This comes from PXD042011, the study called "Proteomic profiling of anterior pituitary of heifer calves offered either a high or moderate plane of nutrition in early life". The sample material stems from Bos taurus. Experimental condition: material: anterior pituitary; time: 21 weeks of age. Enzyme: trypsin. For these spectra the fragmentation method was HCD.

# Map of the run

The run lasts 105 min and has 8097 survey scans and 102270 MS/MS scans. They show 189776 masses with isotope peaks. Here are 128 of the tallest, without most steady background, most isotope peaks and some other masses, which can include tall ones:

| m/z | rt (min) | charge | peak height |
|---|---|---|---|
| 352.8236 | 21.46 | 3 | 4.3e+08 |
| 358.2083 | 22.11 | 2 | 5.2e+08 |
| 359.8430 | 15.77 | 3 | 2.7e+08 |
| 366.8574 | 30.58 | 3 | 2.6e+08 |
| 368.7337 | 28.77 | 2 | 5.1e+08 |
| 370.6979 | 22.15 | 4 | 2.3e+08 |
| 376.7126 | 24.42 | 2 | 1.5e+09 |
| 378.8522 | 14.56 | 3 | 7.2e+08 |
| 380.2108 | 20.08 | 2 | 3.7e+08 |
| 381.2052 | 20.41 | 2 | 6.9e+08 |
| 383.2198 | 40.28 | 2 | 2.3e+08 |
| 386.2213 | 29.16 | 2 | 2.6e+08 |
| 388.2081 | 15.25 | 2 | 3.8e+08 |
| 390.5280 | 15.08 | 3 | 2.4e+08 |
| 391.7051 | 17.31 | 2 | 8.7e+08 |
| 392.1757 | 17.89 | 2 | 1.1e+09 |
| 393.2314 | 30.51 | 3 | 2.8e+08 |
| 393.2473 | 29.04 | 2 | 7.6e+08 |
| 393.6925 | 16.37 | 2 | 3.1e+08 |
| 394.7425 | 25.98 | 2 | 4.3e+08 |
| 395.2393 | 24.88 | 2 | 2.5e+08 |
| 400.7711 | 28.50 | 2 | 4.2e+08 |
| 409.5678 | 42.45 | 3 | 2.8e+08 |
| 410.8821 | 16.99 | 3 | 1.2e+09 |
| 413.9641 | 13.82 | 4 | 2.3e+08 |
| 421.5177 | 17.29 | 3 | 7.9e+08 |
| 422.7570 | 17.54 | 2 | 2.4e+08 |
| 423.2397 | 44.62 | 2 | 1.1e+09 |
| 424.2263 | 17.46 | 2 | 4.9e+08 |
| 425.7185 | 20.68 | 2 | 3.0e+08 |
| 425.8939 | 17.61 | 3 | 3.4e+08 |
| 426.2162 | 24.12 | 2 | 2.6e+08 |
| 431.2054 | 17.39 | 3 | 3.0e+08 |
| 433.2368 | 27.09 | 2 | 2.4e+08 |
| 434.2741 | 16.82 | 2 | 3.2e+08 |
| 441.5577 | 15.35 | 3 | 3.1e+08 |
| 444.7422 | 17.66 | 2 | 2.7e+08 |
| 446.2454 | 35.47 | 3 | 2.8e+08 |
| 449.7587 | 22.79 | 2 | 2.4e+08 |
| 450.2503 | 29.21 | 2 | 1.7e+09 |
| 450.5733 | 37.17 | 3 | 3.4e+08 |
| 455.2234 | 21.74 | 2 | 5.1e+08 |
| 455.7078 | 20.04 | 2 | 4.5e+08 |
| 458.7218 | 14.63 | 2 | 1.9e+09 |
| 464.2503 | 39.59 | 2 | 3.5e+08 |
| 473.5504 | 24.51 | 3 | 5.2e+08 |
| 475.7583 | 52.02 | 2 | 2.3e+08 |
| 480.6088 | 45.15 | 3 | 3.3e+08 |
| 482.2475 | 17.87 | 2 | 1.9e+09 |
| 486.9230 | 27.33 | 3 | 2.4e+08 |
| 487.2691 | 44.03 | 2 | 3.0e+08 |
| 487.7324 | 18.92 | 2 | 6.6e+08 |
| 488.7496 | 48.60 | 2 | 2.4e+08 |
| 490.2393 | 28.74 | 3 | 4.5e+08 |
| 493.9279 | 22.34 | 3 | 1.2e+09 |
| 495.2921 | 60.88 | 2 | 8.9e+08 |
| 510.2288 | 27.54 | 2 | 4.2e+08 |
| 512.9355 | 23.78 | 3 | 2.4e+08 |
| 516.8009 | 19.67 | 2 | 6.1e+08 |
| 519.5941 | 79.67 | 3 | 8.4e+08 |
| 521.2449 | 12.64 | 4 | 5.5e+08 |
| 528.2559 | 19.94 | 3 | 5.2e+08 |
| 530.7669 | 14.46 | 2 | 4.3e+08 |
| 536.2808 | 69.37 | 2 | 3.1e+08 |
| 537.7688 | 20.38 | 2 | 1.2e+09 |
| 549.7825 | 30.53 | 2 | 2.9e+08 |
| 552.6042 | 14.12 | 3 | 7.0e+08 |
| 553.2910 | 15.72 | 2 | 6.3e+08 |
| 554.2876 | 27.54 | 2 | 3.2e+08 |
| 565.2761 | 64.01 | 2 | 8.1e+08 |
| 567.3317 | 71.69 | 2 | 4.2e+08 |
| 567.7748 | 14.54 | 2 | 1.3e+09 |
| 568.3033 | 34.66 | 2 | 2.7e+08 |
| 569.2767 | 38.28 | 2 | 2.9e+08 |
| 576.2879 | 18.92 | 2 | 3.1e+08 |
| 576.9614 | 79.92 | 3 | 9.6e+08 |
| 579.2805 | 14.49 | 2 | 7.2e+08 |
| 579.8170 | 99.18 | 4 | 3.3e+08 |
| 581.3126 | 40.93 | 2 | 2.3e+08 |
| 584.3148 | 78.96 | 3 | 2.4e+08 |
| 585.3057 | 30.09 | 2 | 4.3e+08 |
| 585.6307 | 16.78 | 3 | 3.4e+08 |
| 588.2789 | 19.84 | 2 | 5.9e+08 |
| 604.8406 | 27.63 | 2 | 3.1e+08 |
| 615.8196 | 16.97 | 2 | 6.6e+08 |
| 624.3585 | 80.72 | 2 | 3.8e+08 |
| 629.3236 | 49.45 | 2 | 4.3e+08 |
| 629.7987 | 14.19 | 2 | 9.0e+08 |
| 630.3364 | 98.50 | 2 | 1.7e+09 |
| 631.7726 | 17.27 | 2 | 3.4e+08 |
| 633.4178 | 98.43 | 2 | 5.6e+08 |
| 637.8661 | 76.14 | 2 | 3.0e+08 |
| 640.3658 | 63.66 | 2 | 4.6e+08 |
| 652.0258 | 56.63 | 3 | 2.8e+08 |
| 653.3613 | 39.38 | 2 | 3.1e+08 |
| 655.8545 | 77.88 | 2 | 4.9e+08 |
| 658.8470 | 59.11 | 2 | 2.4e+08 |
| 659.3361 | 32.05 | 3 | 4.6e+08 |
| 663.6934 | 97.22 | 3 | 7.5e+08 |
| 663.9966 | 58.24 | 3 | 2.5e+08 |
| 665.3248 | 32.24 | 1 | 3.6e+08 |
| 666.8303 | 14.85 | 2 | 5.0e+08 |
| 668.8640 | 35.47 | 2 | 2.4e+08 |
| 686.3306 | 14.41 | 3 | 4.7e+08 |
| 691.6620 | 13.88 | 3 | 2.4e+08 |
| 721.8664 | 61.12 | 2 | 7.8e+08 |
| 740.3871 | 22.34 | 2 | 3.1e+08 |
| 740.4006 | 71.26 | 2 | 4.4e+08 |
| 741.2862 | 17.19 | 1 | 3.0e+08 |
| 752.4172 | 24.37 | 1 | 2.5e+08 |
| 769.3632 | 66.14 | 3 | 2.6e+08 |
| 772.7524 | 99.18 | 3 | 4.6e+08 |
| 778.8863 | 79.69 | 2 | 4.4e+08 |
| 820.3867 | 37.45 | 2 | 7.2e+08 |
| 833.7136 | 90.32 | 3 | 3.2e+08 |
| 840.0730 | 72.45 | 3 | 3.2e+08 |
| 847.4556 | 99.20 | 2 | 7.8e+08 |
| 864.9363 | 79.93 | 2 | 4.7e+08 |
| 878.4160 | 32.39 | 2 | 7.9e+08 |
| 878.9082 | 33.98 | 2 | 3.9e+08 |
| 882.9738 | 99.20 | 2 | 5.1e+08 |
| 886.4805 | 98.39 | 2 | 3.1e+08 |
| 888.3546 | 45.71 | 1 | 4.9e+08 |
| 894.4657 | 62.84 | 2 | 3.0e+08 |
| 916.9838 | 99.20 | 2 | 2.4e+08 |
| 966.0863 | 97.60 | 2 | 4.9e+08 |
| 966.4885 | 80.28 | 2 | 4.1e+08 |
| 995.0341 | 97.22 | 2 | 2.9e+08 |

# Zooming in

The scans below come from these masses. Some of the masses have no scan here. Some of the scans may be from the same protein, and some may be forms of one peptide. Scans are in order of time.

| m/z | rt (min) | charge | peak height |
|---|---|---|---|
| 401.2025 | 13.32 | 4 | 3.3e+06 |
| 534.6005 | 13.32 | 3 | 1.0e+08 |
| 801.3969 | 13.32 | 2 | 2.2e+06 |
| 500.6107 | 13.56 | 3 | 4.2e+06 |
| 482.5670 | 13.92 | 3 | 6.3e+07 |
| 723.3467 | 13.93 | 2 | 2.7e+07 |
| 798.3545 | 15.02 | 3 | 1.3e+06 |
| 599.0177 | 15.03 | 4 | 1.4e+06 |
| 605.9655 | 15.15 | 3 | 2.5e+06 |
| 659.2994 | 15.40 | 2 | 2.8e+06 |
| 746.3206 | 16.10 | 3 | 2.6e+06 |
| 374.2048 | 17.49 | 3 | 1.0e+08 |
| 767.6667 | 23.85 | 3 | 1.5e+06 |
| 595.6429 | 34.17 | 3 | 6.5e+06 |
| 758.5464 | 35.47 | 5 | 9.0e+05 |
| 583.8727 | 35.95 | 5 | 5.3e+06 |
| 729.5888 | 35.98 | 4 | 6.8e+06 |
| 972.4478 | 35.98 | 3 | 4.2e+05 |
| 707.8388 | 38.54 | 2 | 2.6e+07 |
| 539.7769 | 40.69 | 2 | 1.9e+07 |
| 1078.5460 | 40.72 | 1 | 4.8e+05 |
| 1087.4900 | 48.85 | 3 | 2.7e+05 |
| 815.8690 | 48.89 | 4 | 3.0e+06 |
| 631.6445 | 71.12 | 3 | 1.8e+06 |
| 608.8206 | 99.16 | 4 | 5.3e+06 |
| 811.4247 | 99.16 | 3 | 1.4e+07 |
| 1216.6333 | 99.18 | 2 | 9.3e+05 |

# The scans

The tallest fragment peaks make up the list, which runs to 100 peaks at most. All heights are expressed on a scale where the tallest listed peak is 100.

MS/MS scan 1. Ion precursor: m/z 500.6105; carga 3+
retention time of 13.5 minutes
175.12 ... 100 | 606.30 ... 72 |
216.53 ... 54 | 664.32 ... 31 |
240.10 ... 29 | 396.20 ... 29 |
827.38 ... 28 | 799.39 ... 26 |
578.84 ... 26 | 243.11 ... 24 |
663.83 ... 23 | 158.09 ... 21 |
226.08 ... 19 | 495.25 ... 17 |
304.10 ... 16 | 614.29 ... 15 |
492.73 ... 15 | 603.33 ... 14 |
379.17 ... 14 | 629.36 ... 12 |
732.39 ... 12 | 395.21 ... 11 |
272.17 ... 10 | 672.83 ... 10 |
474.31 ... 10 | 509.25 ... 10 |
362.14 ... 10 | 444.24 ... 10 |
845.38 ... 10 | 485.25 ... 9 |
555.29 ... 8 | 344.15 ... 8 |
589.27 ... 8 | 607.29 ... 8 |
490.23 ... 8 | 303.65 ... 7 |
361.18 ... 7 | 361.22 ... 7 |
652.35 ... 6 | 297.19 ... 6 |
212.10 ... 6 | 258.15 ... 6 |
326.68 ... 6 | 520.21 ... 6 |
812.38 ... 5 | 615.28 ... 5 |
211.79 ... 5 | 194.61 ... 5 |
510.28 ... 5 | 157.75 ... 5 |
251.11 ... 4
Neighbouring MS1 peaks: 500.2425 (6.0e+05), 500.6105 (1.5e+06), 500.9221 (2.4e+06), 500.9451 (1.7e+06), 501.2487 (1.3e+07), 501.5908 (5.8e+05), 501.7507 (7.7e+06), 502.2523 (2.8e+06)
Proposed peptides:
1. NQTPAKKEELVSR	near certain
Protein: Secretogranin-1 (CHGB, P23389)
Matched peaks: y1 +R at 175.12, y3 +VS at 361.22, y4 +L at 474.31, y6 +EE at 732.39, y10(2+) at 578.84, y11(2+) +T at 629.36, b2 +NQ at 243.11, b3 +T at 344.15, y1-NH3 at 158.09, b2-NH3 at 226.08, int PAK at 297.19

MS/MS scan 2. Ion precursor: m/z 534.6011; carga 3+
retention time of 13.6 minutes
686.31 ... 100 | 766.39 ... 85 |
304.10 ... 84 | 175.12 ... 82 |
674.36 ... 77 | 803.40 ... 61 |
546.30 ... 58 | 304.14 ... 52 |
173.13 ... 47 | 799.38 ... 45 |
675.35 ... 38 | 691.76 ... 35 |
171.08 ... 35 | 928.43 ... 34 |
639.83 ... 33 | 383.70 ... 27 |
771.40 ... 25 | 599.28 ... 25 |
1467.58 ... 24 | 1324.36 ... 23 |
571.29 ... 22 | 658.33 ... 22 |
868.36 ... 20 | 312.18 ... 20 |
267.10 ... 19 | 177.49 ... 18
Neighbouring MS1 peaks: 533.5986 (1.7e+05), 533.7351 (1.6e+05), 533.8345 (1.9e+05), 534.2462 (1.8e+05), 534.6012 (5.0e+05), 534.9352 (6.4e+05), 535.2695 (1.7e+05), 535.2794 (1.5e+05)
Proposed peptides:
1. RPSEESLEQENKR	near certain
Protein: Secretogranin-1 (CHGB, P23389)
Matched peaks: y1 +R at 175.12, y4 +ENK at 546.30, y5 +Q at 674.36, y6 +E at 803.40, b5 at 599.28, b6 +S at 686.31, b7 +L at 799.38, b8 +E at 928.43, a5 at 571.29, a7 at 771.40

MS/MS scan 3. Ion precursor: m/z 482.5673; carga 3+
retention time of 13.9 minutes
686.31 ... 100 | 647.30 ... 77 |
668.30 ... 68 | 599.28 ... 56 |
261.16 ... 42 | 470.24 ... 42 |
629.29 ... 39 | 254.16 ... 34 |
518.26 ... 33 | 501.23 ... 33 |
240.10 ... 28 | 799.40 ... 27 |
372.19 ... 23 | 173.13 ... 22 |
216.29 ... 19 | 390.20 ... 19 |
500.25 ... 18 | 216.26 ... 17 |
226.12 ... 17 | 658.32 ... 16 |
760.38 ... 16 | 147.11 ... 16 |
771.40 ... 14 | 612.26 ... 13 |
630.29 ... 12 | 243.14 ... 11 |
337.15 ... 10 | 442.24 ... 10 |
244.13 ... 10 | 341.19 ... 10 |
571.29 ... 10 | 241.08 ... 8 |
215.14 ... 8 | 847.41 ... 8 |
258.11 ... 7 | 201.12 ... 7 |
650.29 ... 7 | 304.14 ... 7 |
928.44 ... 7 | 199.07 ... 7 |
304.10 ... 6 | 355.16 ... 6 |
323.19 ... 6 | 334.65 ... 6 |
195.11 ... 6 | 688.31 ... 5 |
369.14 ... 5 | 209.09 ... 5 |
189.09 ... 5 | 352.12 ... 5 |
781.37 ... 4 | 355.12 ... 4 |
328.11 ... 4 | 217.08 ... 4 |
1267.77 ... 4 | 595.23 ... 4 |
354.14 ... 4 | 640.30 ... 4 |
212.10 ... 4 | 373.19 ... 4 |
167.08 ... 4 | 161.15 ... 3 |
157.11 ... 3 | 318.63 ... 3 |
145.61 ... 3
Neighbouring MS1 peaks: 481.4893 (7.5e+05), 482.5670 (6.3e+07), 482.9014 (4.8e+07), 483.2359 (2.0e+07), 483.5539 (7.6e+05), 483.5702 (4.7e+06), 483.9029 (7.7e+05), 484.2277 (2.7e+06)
Compared with scan 2, the neutral mass is about 156.10 Da lighter. Recurring here: scan 2's b5, b6, b7 and b8. Moved by the same mass: that scan's y4 to 390.20 (y3 here), y5 to 518.26 (y4 here), y6 to 647.30 (y5 here).
Proposed peptides:
1. RPSEESLEQENK	near certain
Protein: Secretogranin-1 (CHGB, P23389)
Matched peaks: y1 +K at 147.11, y2 +N at 261.16, y3 +E at 390.20, y4 +Q at 518.26, y5 +E at 647.30, y7 +SL at 847.41, b2 +RP at 254.16, b3 +S at 341.19, b4 +E at 470.24, b5 +E at 599.28, b6 +S at 686.31, b7 +L at 799.40, b8 +E at 928.44, b11(2+) +QEN at 650.29, y2-NH3 at 244.13, y3-H2O at 372.19, y4-H2O at 500.25, y4-NH3 at 501.23, y5-H2O at 629.29, b3-H2O at 323.19, b6-H2O at 668.30, b6-H2O(2+) at 334.65, a4 at 442.24, a5 at 571.29, a7 at 771.40, int SL-CO at 173.13, int SE-CO at 189.09, int SE-H2O at 199.07, int SL at 201.12, int LE-CO at 215.14, int SE at 217.08, int EQ-H2O at 240.10, int LE at 243.14, int EQ at 258.11

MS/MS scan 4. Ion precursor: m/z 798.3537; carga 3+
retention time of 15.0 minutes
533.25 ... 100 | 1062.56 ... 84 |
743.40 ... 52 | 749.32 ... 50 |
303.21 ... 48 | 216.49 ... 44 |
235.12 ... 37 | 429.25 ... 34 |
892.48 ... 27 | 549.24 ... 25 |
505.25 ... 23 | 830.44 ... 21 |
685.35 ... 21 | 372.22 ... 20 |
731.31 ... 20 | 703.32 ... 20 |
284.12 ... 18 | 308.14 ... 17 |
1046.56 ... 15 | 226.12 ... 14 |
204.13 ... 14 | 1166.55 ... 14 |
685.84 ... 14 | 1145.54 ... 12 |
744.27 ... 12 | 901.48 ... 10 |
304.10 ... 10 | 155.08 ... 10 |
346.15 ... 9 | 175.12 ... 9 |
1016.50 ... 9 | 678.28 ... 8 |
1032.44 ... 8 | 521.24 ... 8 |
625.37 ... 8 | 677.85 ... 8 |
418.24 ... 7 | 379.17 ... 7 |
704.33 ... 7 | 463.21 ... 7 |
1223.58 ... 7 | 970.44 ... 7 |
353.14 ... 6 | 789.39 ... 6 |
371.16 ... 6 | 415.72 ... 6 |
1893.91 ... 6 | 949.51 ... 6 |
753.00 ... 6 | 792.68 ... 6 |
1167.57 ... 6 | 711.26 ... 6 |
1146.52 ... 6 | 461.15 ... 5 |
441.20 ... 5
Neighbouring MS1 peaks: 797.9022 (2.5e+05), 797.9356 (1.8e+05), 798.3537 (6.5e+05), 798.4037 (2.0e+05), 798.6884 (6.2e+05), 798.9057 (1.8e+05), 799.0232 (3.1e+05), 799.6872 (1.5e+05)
Proposed peptides:
1. HPEGQEAPGESEEDASPEVDKR	near certain
Protein: Secretogranin-1 (CHGB, P23389)
Matched peaks: y1 +R at 175.12, y2 +K at 303.21, y3 +D at 418.24, y6 +PEV at 743.40, y7 +S at 830.44, y7(2+) at 415.72, y8 +A at 901.48, y9 +D at 1016.50, y10 +E at 1145.54, b2 +HP at 235.12, b5 +EGQ at 549.24, b6 +E at 678.28, b7 +A at 749.32, b10 +PGE at 1032.44, b3-H2O at 346.15, b7-H2O at 731.31, precursor-NH3(3+) at 792.68, int APG at 226.12, int PEG at 284.12, int PGES at 371.16, int PEVD at 441.20, int SEED at 461.15

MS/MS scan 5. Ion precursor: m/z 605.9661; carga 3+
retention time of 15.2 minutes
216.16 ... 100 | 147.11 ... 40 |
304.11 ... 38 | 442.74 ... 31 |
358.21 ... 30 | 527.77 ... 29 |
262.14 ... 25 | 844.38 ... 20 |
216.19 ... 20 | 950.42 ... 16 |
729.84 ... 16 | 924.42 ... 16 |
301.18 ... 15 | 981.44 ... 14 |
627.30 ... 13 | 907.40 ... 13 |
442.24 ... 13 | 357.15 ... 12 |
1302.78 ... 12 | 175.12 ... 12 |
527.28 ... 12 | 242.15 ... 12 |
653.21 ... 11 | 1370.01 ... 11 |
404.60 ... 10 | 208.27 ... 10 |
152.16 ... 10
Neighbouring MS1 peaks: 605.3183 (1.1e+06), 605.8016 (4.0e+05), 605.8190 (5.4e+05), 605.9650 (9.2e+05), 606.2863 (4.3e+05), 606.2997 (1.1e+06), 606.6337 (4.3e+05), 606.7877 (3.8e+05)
Proposed peptides:
1. ERGEVGSEERLSEGPGK	very likely
Protein: Secretogranin-1 (CHGB, P23389)
Matched peaks: y1 +K at 147.11, y3 +PG at 301.18, y4 +G at 358.21, b8 at 844.38, b13(2+) at 729.84, int RGEV at 442.24

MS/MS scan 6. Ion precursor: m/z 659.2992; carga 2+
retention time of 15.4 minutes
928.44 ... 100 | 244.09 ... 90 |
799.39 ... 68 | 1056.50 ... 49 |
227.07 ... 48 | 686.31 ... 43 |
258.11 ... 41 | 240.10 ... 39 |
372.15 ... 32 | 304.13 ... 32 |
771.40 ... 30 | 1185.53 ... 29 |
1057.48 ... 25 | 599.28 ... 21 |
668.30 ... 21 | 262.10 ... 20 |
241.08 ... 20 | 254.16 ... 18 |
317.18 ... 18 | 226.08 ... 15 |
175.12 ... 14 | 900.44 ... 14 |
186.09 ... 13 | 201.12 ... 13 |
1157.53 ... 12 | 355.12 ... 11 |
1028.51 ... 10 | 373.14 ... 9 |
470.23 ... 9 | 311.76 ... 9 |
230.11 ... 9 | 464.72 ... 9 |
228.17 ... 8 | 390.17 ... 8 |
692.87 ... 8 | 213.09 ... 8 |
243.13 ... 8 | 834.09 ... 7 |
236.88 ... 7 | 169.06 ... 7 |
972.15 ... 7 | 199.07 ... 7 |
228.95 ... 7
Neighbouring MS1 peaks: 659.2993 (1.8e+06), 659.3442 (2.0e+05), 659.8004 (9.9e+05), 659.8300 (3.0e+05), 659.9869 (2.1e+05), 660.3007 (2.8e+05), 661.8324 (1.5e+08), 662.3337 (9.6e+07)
Against scan 3, this peptide measures about 128.10 Da lighter. Recurring here: scan 3's b2, b4, b5, b6, b7 and b8. Moved by the same mass: scan 3's y3 to 262.10 (y2 here), y4 to 390.17 (y3 here).
Proposed peptides:
1. RPSEESLEQEN	near certain
Protein: Secretogranin-1 (CHGB, P23389)
Matched peaks: y2 +EN at 262.10, y3 +Q at 390.17, b2 +RP at 254.16, b4 +SE at 470.23, b5 +E at 599.28, b6 +S at 686.31, b7 +L at 799.39, b8 +E at 928.44, b8(2+) at 464.72, b9 +Q at 1056.50, b10 +E at 1185.53, y2-H2O at 244.09, y3-H2O at 372.15, y3-NH3 at 373.14, b6-H2O at 668.30, a7 at 771.40, a8 at 900.44, int SL at 201.12, int EQ-CO at 230.11, int EQ-H2O at 240.10, int LE at 243.13, int EQ at 258.11

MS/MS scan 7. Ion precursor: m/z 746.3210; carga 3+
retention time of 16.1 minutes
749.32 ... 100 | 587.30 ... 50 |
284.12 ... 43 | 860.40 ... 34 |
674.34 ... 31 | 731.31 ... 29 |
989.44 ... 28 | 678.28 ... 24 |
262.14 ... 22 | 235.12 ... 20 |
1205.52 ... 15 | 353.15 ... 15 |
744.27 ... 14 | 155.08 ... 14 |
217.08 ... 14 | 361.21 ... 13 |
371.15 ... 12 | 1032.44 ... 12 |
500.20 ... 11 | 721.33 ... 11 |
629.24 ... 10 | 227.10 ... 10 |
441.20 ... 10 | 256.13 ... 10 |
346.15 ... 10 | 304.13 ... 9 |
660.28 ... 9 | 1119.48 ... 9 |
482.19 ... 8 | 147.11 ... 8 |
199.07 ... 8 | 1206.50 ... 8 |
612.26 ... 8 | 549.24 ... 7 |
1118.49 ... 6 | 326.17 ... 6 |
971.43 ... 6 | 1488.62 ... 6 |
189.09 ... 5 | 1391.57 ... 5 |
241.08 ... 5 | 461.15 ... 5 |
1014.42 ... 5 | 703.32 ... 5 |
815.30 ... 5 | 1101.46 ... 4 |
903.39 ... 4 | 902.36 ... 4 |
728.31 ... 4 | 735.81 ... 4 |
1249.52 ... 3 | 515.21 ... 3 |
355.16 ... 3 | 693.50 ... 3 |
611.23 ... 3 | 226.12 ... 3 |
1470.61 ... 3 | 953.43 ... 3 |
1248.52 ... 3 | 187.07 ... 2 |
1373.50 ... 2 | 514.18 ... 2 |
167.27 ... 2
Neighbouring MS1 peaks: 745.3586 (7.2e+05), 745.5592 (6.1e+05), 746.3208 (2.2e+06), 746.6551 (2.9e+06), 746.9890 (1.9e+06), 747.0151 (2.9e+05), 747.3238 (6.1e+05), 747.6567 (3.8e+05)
Against scan 4, this peptide measures about 156.10 Da lighter. The peaks in common include scan 4's b2, b5, b6, b7 and b10. Moved by the same mass: that scan's y2 to 147.11 (y1 here), y3 to 262.14 (y2 here), y6 to 587.30 (y5 here), y7 to 674.34 (y6 here), y9 to 860.40 (y8 here).
Proposed peptides:
1. HPEGQEAPGESEEDASPEVDK	near certain
Protein: Secretogranin-1 (CHGB, P23389)
Matched peaks: y1 +K at 147.11, y2 +D at 262.14, y3 +V at 361.21, y5 +PE at 587.30, y6 +S at 674.34, y8 +DA at 860.40, y9 +E at 989.44, y10 +E at 1118.49, y11 +S at 1205.52, y13 +GE at 1391.57, y14 +P at 1488.62, b2 +HP at 235.12, b5 +EGQ at 549.24, b6 +E at 678.28, b7 +A at 749.32, b9 +PG at 903.39, b10 +E at 1032.44, b11 +S at 1119.48, b12 +E at 1248.52, y9-H2O at 971.43, y14-H2O at 1470.61, y14-H2O(2+) at 735.81, b3-H2O at 346.15, b6-H2O at 660.28, b7-H2O at 731.31, b10-H2O at 1014.42, b11-H2O at 1101.46, a7 at 721.33, int PG at 155.08, int EG at 187.07, int ES-CO at 189.09, int ES-H2O at 199.07, int ES at 217.08, int APG at 226.12, int PE at 227.10, int ASP at 256.13, int PEG at 284.12, int PGES at 371.15, int PEVD at 441.20, int SEED at 461.15, int PGESE at 500.20, int PEGQEA at 612.26, int PGESEE at 629.24, b12 iso1 at 1249.52

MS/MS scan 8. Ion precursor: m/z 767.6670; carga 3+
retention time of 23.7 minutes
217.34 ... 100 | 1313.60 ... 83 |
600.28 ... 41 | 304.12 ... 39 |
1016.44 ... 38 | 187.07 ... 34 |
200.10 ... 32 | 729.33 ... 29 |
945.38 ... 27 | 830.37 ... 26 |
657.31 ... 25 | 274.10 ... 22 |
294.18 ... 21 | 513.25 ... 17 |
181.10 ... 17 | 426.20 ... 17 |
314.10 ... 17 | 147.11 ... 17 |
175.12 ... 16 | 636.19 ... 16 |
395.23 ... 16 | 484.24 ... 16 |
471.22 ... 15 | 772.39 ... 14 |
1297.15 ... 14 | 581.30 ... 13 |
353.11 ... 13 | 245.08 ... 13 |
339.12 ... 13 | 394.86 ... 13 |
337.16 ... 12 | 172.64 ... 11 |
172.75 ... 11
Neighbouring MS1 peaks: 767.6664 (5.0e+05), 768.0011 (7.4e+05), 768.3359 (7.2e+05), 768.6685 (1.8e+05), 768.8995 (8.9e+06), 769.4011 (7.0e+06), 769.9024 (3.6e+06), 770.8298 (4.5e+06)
Proposed peptides:
1. EDSGEGDAQVPTVADTESGGHSR	very likely
Protein: Secretogranin-1 (CHGB, P23389)
Matched peaks: y1 +R at 175.12, y5 at 513.25, y6 +S at 600.28, y7 +E at 729.33, y8 +T at 830.37, y10 +AD at 1016.44, y13 +PTV at 1313.60, y13(2+) at 657.31, b2 +ED at 245.08, b3-H2O at 314.10, int GE at 187.07, int AQ at 200.10, int SGE at 274.10, int PTVAD at 484.24

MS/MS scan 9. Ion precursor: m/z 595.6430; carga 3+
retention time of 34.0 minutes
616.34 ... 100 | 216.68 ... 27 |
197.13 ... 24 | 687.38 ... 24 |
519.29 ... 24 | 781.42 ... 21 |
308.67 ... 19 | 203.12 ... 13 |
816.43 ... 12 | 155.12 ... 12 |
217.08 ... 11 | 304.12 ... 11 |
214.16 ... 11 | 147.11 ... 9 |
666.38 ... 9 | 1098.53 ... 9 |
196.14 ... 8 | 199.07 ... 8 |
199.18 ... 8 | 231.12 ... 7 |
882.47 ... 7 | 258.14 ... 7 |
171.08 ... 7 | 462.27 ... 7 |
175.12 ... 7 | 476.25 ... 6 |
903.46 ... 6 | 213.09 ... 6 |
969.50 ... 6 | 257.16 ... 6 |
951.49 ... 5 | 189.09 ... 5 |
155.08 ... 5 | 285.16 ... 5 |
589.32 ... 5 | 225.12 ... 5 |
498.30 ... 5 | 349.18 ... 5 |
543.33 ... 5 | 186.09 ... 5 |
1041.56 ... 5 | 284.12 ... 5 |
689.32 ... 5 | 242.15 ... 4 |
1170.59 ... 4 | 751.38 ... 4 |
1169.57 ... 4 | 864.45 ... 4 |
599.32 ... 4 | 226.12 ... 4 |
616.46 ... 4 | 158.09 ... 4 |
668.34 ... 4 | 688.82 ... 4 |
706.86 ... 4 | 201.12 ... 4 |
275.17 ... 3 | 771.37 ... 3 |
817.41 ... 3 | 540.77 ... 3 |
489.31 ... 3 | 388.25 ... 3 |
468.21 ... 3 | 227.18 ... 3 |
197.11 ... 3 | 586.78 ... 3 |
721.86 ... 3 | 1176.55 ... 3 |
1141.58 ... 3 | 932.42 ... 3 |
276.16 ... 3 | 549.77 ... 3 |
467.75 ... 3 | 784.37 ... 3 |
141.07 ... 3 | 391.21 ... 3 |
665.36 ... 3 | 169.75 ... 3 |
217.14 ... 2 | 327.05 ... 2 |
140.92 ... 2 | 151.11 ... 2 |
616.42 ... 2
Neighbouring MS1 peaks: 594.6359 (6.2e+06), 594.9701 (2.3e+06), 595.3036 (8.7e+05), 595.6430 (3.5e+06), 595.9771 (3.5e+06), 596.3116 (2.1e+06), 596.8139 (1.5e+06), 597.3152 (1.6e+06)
Proposed peptides:
1. LLRDPADTSEAPGLSSR	near certain
Protein: Secretogranin-1 (CHGB, P23389)
Matched peaks: y1 +R at 175.12, y3 +SS at 349.18, y4 +L at 462.27, y5 +G at 519.29, y6 +P at 616.34, y6(2+) at 308.67, y7 +A at 687.38, y8 +E at 816.43, y9 +S at 903.46, b2 +LL at 227.18, b4 +RD at 498.30, b6 +PA at 666.38, b7 +D at 781.42, b7(2+) at 391.21, b8 +T at 882.47, b9 +S at 969.50, b10 +E at 1098.53, b10(2+) at 549.77, b11 +A at 1169.57, y1-NH3 at 158.09, y6-NH3 at 599.32, y12-H2O(2+) at 586.78, y15-NH3(2+) at 771.37, b8-H2O at 864.45, b9-H2O at 951.49, b9-H2O(2+) at 476.25, b10-H2O(2+) at 540.77, a2 at 199.18, a11 at 1141.58, int PG at 155.08, int TS-H2O at 171.08, int TS at 189.09, int DT-H2O at 199.07, int LS at 201.12, int DP at 213.09, int DT at 217.08, int APG at 226.12, int GLS at 258.14, int DPA at 284.12

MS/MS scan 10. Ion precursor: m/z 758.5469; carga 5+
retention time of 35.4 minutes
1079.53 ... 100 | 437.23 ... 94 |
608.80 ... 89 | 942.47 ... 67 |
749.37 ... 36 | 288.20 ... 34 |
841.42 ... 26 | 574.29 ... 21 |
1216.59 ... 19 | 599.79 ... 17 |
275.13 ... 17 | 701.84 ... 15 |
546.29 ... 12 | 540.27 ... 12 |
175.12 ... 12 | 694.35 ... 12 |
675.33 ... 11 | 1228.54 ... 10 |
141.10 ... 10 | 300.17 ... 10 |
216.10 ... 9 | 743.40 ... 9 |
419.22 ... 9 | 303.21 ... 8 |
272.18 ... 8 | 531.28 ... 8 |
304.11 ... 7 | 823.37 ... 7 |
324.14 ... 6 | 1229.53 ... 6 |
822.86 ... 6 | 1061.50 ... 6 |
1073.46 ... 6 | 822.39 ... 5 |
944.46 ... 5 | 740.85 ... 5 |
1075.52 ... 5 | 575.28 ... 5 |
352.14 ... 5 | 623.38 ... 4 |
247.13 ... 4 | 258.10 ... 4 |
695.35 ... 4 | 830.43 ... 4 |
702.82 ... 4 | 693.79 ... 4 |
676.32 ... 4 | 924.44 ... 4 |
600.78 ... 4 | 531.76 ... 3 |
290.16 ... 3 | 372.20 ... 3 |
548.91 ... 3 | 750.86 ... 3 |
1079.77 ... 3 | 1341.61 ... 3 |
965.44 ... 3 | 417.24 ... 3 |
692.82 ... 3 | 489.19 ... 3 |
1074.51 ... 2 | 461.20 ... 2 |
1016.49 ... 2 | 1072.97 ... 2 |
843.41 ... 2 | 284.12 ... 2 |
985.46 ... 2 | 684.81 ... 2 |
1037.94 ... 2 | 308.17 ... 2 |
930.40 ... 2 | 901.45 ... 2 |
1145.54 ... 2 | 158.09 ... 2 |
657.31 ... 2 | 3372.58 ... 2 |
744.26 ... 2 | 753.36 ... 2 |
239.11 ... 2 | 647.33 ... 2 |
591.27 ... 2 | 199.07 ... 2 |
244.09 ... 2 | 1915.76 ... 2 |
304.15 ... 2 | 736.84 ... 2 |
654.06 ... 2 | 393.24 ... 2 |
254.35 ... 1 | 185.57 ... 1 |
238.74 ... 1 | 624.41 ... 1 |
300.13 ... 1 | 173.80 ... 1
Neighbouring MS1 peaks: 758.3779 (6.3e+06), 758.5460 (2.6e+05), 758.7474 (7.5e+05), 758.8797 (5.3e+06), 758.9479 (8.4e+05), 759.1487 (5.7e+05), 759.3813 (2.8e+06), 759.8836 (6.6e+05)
Compared with scan 4, this peptide measures about 1395.66 Da heavier. The peaks in common include that scan's y1, y2, y6, y7, y9 and y10.
Proposed peptides:
1. SQENWPQELQRHPEGQEAPGESEEDASPEVDKR	very likely
Protein: Secretogranin-1 (CHGB, P23389)
Matched peaks: y1 +R at 175.12, y2 +K at 303.21, y6 at 743.40, y6(2+) at 372.20, y7 +S at 830.43, y9 +DA at 1016.49, y10 +E at 1145.54, y15(2+) at 822.86, y15(3+) at 548.91, b2 +SQ at 216.10, b18(2+) at 1072.97, y1-NH3 at 158.09, y13-H2O(2+) at 736.84, b2-NH3 at 199.07

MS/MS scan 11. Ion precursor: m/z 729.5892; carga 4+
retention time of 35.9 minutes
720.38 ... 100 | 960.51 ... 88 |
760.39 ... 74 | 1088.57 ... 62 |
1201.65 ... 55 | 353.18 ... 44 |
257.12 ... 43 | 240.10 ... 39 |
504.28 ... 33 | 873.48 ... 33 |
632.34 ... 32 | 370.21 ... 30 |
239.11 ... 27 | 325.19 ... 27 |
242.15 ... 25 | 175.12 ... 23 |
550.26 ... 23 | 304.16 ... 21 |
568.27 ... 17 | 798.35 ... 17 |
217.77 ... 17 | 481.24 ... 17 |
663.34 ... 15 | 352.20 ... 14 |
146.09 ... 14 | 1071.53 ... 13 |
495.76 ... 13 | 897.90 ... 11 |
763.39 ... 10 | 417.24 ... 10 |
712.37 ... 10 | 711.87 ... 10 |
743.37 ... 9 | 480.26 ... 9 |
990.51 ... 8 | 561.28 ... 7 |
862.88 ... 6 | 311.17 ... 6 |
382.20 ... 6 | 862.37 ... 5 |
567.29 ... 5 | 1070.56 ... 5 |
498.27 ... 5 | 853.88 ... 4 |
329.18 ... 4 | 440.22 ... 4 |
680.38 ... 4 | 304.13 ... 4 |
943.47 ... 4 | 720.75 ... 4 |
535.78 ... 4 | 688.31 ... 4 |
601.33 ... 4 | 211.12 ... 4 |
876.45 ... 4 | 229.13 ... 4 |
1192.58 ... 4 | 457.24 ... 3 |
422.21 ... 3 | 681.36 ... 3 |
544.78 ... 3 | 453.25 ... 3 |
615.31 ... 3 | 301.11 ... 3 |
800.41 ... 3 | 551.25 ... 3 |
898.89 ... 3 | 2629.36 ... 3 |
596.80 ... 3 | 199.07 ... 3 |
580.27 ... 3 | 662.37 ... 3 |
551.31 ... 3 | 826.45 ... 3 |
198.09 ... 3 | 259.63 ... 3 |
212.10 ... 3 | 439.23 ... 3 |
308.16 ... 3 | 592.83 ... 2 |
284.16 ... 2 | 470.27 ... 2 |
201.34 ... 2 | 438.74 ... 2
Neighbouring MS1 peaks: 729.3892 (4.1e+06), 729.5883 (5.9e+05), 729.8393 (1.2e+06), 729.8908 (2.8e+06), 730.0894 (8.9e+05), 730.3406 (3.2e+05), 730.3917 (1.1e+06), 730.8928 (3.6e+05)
Proposed peptides:
1. RHGLSPDLNMAQGYSEESEEERGPAR	very likely
Protein: a variant or close relative of Secretogranin-1 (CHGB, P23389)
Matched peaks: y1 +R at 175.12, y6(3+) at 229.13, y8 +EE at 943.47, y10(2+) +ES at 580.27, y12(2+) +SE at 688.31, y14(2+) +GY at 798.35, y15(2+) +Q at 862.37, y16(2+) +A at 897.90, b5 at 551.31, b7 +PD at 763.39, b7(2+) at 382.20, b8(2+) +L at 438.74, b9 +N at 990.51, b9(2+) at 495.76, b10(2+) +M at 561.28, b11 +A at 1192.58, b11(2+) at 596.80, y15-NH3(2+) at 853.88
Probably co-isolated: QQIQSIQQSIER/2 at m/z 729.39, with b2 at 257.12, y2 at 304.16, b3 at 370.21, y3 at 417.24, b4 at 498.27, y4 at 504.28, y5 at 632.34, y6 at 760.39, y7 at 873.48, y8 at 960.51, y9 at 1088.57, y10 at 1201.65

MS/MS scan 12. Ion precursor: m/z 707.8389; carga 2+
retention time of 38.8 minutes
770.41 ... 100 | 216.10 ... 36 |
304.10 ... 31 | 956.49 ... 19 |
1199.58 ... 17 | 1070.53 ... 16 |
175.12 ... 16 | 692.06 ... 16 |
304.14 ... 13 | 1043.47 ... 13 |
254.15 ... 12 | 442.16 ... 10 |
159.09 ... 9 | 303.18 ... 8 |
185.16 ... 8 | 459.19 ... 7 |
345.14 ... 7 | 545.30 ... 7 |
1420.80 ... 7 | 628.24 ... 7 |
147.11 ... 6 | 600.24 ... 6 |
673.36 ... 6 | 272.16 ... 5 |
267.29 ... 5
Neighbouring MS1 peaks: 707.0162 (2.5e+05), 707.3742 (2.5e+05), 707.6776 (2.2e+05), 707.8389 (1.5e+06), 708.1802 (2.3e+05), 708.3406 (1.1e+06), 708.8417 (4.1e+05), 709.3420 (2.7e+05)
Proposed peptides:
1. SQENWPQELQR	near certain
Protein: Secretogranin-1 (CHGB, P23389)
Matched peaks: y1 +R at 175.12, y2 +Q at 303.18, y4 +EL at 545.30, y5 +Q at 673.36, y6 +P at 770.41, y7 +W at 956.49, y8 +N at 1070.53, y9 +E at 1199.58, b2 +SQ at 216.10, b3 +E at 345.14, b4 +N at 459.19, b4-NH3 at 442.16, b5-NH3 at 628.24, imm. W at 159.09

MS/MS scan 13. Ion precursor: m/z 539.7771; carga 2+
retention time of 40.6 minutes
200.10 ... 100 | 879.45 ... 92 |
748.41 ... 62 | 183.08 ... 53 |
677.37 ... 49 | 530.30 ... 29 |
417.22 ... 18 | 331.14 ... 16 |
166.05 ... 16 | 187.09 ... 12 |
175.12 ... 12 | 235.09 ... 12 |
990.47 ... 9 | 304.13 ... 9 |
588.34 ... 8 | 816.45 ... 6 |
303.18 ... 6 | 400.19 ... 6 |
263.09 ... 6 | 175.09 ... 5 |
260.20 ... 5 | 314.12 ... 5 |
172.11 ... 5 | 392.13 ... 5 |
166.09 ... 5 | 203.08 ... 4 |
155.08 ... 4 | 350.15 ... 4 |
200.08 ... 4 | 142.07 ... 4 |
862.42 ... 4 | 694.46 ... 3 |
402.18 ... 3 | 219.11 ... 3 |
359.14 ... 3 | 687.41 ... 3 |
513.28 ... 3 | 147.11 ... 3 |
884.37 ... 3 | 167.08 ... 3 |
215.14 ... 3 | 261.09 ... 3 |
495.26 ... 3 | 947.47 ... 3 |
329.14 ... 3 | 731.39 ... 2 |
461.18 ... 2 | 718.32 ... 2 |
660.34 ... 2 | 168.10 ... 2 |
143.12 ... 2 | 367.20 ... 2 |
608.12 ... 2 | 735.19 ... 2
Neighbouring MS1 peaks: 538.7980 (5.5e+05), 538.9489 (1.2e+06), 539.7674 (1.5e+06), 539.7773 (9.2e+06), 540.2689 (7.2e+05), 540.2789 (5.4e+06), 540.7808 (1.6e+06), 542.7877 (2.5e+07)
Proposed peptides:
1. AQMAFLNQR	near certain
Protein: a variant or close relative of Secretogranin-1 (CHGB, P23389)
Matched peaks: y1 +R at 175.12, y2 +Q at 303.18, y3 +N at 417.22, y4 +L at 530.30, y5 +F at 677.37, y6 +A at 748.41, y7 +M at 879.45, b2 +AQ at 200.10, b3 +M at 331.14, b4 +A at 402.18, y3-NH3 at 400.19, y4-NH3 at 513.28, y5-NH3 at 660.34, y6-NH3 at 731.39, y7-NH3 at 862.42, y8-NH3 at 990.47, b2-NH3 at 183.08, b3-NH3 at 314.12, a2 at 172.11, int MA-CO at 175.09, int MA at 203.08, int AF at 219.11, int MAF at 350.15
Probably co-isolated: MMEVAAADIK/2 at m/z 539.77, with y1 at 147.11, y2 at 260.20, b2 at 263.09, b3 at 392.13, y6 at 588.34, y7 at 687.41, y8 at 816.45

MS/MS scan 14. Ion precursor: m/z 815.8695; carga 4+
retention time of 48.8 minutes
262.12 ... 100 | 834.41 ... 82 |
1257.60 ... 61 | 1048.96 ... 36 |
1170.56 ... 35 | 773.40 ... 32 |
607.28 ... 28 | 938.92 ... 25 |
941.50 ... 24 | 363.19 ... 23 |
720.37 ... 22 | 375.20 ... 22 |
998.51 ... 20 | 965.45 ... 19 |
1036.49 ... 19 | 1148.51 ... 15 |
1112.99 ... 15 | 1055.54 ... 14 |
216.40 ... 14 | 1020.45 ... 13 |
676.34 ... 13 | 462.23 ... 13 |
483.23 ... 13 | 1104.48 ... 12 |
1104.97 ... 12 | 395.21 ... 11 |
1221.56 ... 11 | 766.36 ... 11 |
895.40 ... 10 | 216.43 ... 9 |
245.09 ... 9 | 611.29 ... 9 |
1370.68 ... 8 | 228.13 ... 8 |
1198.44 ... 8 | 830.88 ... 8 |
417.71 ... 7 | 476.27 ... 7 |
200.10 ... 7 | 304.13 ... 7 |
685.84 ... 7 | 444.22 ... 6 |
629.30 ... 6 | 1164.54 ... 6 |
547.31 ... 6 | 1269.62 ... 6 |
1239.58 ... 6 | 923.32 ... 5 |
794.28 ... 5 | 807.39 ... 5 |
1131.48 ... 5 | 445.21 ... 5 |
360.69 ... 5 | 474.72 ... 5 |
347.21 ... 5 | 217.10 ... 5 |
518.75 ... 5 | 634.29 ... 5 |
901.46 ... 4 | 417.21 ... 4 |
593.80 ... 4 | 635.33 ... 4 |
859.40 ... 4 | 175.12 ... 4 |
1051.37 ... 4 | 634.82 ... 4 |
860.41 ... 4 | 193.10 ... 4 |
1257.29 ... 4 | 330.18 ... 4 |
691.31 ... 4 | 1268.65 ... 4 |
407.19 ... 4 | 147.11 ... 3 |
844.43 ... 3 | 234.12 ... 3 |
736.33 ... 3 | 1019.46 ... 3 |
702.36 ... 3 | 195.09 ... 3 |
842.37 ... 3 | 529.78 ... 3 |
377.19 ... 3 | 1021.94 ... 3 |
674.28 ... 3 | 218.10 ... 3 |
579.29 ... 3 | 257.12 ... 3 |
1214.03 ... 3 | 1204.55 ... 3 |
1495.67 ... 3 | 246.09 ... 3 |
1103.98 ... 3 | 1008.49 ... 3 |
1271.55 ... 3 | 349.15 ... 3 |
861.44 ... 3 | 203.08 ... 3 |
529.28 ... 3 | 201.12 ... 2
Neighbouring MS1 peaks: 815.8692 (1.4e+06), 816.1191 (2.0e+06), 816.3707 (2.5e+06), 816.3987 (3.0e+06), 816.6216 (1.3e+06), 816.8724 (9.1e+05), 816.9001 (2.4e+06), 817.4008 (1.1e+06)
Proposed peptides:
1. HGLSPDLNMAQGYSEESEEERGPAPGPSYR	near certain
Protein: Secretogranin-1 (CHGB, P23389)
Matched peaks: y1 +R at 175.12, y5 at 579.29, y6 +P at 676.34, y8 +PA at 844.43, y9 +G at 901.46, y10(2+) +R at 529.28, y11(2+) +E at 593.80, y14(2+) +SEE at 766.36, y15(2+) +E at 830.88, y16(2+) +E at 895.40, y17(2+) +S at 938.92, y18(2+) +Y at 1020.45, y19(2+) +G at 1048.96, y20(2+) +Q at 1112.99, y21(2+) +A at 1148.51, y22(2+) +M at 1214.03, b2 +HG at 195.09, b4 +LS at 395.21, b6 +PD at 607.28, b7 +L at 720.37, b7(2+) at 360.69, b8 +N at 834.41, b8(2+) at 417.71, b9 +M at 965.45, b9(2+) at 483.23, b10 +A at 1036.49, b10(2+) at 518.75, b11 +Q at 1164.54, b12 +G at 1221.56, b12(2+) at 611.29, b14(2+) +YS at 736.33, y20-H2O(2+) at 1103.98, y20-NH3(2+) at 1104.48, b4-H2O at 377.19, b7-H2O at 702.36, b9-NH3(2+) at 474.72, b10-NH3 at 1019.46, b12-NH3 at 1204.55, a10 at 1008.49, int AQ at 200.10, int LS at 201.12, int MA at 203.08, int NM-CO at 218.10, int LN at 228.13, int NM at 246.09, int AQG at 257.12, int QGY at 349.15, y10(2+) iso1 at 529.78

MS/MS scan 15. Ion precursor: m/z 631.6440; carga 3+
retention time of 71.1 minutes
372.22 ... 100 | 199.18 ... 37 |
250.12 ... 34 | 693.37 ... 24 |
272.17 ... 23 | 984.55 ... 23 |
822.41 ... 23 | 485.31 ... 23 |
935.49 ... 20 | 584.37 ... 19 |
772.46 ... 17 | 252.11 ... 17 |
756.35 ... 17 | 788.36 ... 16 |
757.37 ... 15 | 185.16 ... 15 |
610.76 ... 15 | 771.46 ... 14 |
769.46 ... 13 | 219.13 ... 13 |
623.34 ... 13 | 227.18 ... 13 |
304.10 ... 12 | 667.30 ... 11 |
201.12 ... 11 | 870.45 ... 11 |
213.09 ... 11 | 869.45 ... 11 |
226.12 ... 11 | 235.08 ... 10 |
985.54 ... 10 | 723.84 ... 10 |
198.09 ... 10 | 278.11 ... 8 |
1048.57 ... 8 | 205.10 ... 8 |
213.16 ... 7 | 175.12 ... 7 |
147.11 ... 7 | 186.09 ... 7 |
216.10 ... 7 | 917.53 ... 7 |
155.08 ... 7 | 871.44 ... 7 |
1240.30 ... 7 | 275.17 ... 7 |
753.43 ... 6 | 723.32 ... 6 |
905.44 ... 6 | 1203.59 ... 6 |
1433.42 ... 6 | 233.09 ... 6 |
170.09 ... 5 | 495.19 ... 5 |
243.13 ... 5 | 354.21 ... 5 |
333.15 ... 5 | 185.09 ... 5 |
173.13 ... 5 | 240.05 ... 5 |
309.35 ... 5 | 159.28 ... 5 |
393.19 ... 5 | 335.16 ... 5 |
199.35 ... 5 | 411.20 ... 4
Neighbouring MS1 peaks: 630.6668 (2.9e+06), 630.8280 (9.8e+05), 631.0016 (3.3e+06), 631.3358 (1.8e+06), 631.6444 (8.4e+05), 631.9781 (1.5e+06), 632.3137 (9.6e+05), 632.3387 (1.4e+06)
Proposed peptides:
1. NHNEEVVTHC[Carbamidomethyl]IIEVLS	very likely
Protein: Secretogranin-1 (CHGB, P23389)
Matched peaks: y2 +LS at 219.13, b2 +NH at 252.11, b4 +NE at 495.19, b10(2+) at 610.76, b11(2+) +I at 667.30, b12(2+) +I at 723.84, b13(2+) +E at 788.36, y2-H2O at 201.12, b2-NH3 at 235.08

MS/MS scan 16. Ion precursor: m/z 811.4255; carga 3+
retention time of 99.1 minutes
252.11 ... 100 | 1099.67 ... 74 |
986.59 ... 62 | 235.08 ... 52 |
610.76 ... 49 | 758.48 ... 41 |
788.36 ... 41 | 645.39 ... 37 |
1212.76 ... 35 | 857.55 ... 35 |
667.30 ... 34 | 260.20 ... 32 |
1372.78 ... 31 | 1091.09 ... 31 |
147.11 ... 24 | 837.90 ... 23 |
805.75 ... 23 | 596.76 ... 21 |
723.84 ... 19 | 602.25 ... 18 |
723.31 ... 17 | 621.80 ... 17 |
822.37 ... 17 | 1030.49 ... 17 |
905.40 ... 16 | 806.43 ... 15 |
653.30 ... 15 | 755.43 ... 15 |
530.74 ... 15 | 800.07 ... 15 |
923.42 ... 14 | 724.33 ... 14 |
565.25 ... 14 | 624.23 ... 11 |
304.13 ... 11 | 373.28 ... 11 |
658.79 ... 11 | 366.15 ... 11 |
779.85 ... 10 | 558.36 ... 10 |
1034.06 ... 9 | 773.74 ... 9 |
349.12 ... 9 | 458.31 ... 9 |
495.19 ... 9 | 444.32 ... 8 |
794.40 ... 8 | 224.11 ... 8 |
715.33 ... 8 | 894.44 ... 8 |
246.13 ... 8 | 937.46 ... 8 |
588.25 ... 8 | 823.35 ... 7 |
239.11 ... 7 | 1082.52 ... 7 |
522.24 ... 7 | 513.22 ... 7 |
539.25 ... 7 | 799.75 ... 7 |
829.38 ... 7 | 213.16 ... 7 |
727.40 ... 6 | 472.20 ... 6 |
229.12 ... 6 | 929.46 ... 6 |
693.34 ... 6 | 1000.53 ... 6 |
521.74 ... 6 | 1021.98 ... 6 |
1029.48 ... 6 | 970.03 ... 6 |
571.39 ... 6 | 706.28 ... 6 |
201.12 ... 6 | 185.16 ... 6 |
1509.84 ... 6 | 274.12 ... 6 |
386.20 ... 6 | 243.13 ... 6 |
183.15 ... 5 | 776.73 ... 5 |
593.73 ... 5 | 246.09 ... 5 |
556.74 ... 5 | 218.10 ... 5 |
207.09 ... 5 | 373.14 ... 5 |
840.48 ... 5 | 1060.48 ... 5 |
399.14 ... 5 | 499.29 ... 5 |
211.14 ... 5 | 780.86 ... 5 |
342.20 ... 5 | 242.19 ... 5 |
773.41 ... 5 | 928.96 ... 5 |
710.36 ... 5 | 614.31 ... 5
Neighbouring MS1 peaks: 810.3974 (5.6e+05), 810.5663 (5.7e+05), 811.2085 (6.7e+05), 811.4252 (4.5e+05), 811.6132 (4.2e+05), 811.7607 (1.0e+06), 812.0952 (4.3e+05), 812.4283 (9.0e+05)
Against scan 15, the neutral mass is about 539.34 Da heavier. Recurring here: scan 15's b2, b4, b10(2+), b11(2+), b12(2+) and b13(2+). Moved by the same mass: that scan's y2 to 758.48 (y7 here).
Proposed peptides:
1. NHNEEVVTHC[Carbamidomethyl]IIEVLSNALLK	near certain
Protein: Secretogranin-1 (CHGB, P23389)
Matched peaks: y1 +K at 147.11, y2 +L at 260.20, y3 +L at 373.28, y4 +A at 444.32, y5 +N at 558.36, y6 +S at 645.39, y7 +L at 758.48, y8 +V at 857.55, y9 +E at 986.59, y10 +I at 1099.67, y11 +I at 1212.76, y12 +C[Carbamidomethyl] at 1372.78, y13 +H at 1509.84, y13(2+) at 755.43, y18(2+) at 1034.06, y19(2+) +N at 1091.09, y20(3+) +H at 773.41, b2 +NH at 252.11, b3 +N at 366.15, b4 +E at 495.19, b5 +E at 624.23, b6 +V at 723.31, b7 +V at 822.37, b8 +T at 923.42, b9 +H at 1060.48, b9(2+) at 530.74, b10(2+) +C[Carbamidomethyl] at 610.76, b11(2+) +I at 667.30, b12(2+) +I at 723.84, b13(2+) +E at 788.36, b14(2+) +V at 837.90, b15(2+) +L at 894.44, b18(2+) +SNA at 1030.49, y2-H2O at 242.19, b2-NH3 at 235.08, b3-NH3 at 349.12, b6-NH3 at 706.28, b8-H2O at 905.40, b9-H2O(2+) at 521.74, b9-NH3(2+) at 522.24, b10-NH3(2+) at 602.25, b11-NH3(2+) at 658.79, b12-NH3(2+) at 715.33, b13-NH3(2+) at 779.85, b14-NH3(2+) at 829.38, b16-H2O(2+) at 928.96, b18-NH3(2+) at 1021.98, a2 at 224.11, precursor-NH3(3+) at 805.75, int VL-CO at 185.16, int VT at 201.12, int VL at 213.16, int EV at 229.12, int TH at 239.11, int IE at 243.13, int C[Carbamidomethyl]I-CO at 246.13, int C[Carbamidomethyl]I at 274.12, int IEV at 342.20, int NEE at 373.14, int LSNA at 386.20, int THC[Carbamidomethyl] at 399.14, int NEEV at 472.20, y20(3+) iso1 at 773.74, b16-H2O(2+) iso1 at 929.46

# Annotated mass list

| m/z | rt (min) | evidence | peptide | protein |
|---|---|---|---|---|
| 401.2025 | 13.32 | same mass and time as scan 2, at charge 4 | RPSEESLEQENKR | CHGB |
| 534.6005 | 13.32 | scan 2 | RPSEESLEQENKR | CHGB |
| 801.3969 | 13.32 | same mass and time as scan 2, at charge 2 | RPSEESLEQENKR | CHGB |
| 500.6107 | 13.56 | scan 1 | NQTPAKKEELVSR | CHGB |
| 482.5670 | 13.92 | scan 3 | RPSEESLEQENK | CHGB |
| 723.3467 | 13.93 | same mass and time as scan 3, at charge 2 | RPSEESLEQENK | CHGB |
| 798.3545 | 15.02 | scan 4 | HPEGQEAPGESEEDASPEVDKR | CHGB |
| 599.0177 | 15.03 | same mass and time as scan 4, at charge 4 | HPEGQEAPGESEEDASPEVDKR | CHGB |
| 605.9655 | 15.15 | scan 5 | ERGEVGSEERLSEGPGK | CHGB |
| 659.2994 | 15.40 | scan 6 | RPSEESLEQEN | CHGB |
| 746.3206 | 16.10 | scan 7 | HPEGQEAPGESEEDASPEVDK | CHGB |
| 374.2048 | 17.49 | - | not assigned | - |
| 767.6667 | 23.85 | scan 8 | EDSGEGDAQVPTVADTESGGHSR | CHGB |
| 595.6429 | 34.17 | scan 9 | LLRDPADTSEAPGLSSR | CHGB |
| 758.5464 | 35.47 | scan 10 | SQENWPQELQRHPEGQEAPGESEEDASPEVDKR | CHGB |
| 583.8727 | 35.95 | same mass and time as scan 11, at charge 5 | RHGLSPDLNMAQGYSEESEEERGPAR | a variant or close relative of CHGB |
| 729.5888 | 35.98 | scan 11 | RHGLSPDLNMAQGYSEESEEERGPAR | a variant or close relative of CHGB |
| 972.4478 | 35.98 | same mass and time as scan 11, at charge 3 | RHGLSPDLNMAQGYSEESEEERGPAR | a variant or close relative of CHGB |
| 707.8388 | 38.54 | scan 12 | SQENWPQELQR | CHGB |
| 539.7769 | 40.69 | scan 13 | AQMAFLNQR | a variant or close relative of CHGB |
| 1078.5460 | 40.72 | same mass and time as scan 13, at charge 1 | AQMAFLNQR | a variant or close relative of CHGB |
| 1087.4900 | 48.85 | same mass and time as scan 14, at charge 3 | HGLSPDLNMAQGYSEESEEERGPAPGPSYR | CHGB |
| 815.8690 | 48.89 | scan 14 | HGLSPDLNMAQGYSEESEEERGPAPGPSYR | CHGB |
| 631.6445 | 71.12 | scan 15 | NHNEEVVTHC[Carbamidomethyl]IIEVLS | CHGB |
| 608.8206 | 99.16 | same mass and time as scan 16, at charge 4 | NHNEEVVTHC[Carbamidomethyl]IIEVLSNALLK | CHGB |
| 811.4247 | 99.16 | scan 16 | NHNEEVVTHC[Carbamidomethyl]IIEVLSNALLK | CHGB |
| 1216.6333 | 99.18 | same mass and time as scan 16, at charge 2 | NHNEEVVTHC[Carbamidomethyl]IIEVLSNALLK | CHGB |

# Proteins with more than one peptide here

- Scans 1, 2, 3, 4, 5, 6, 7, 8, 9, 10, 11, 12, 13, 14, 15 and 16: 16 peptides of Secretogranin-1 (CHGB, P23389) or of its close relatives.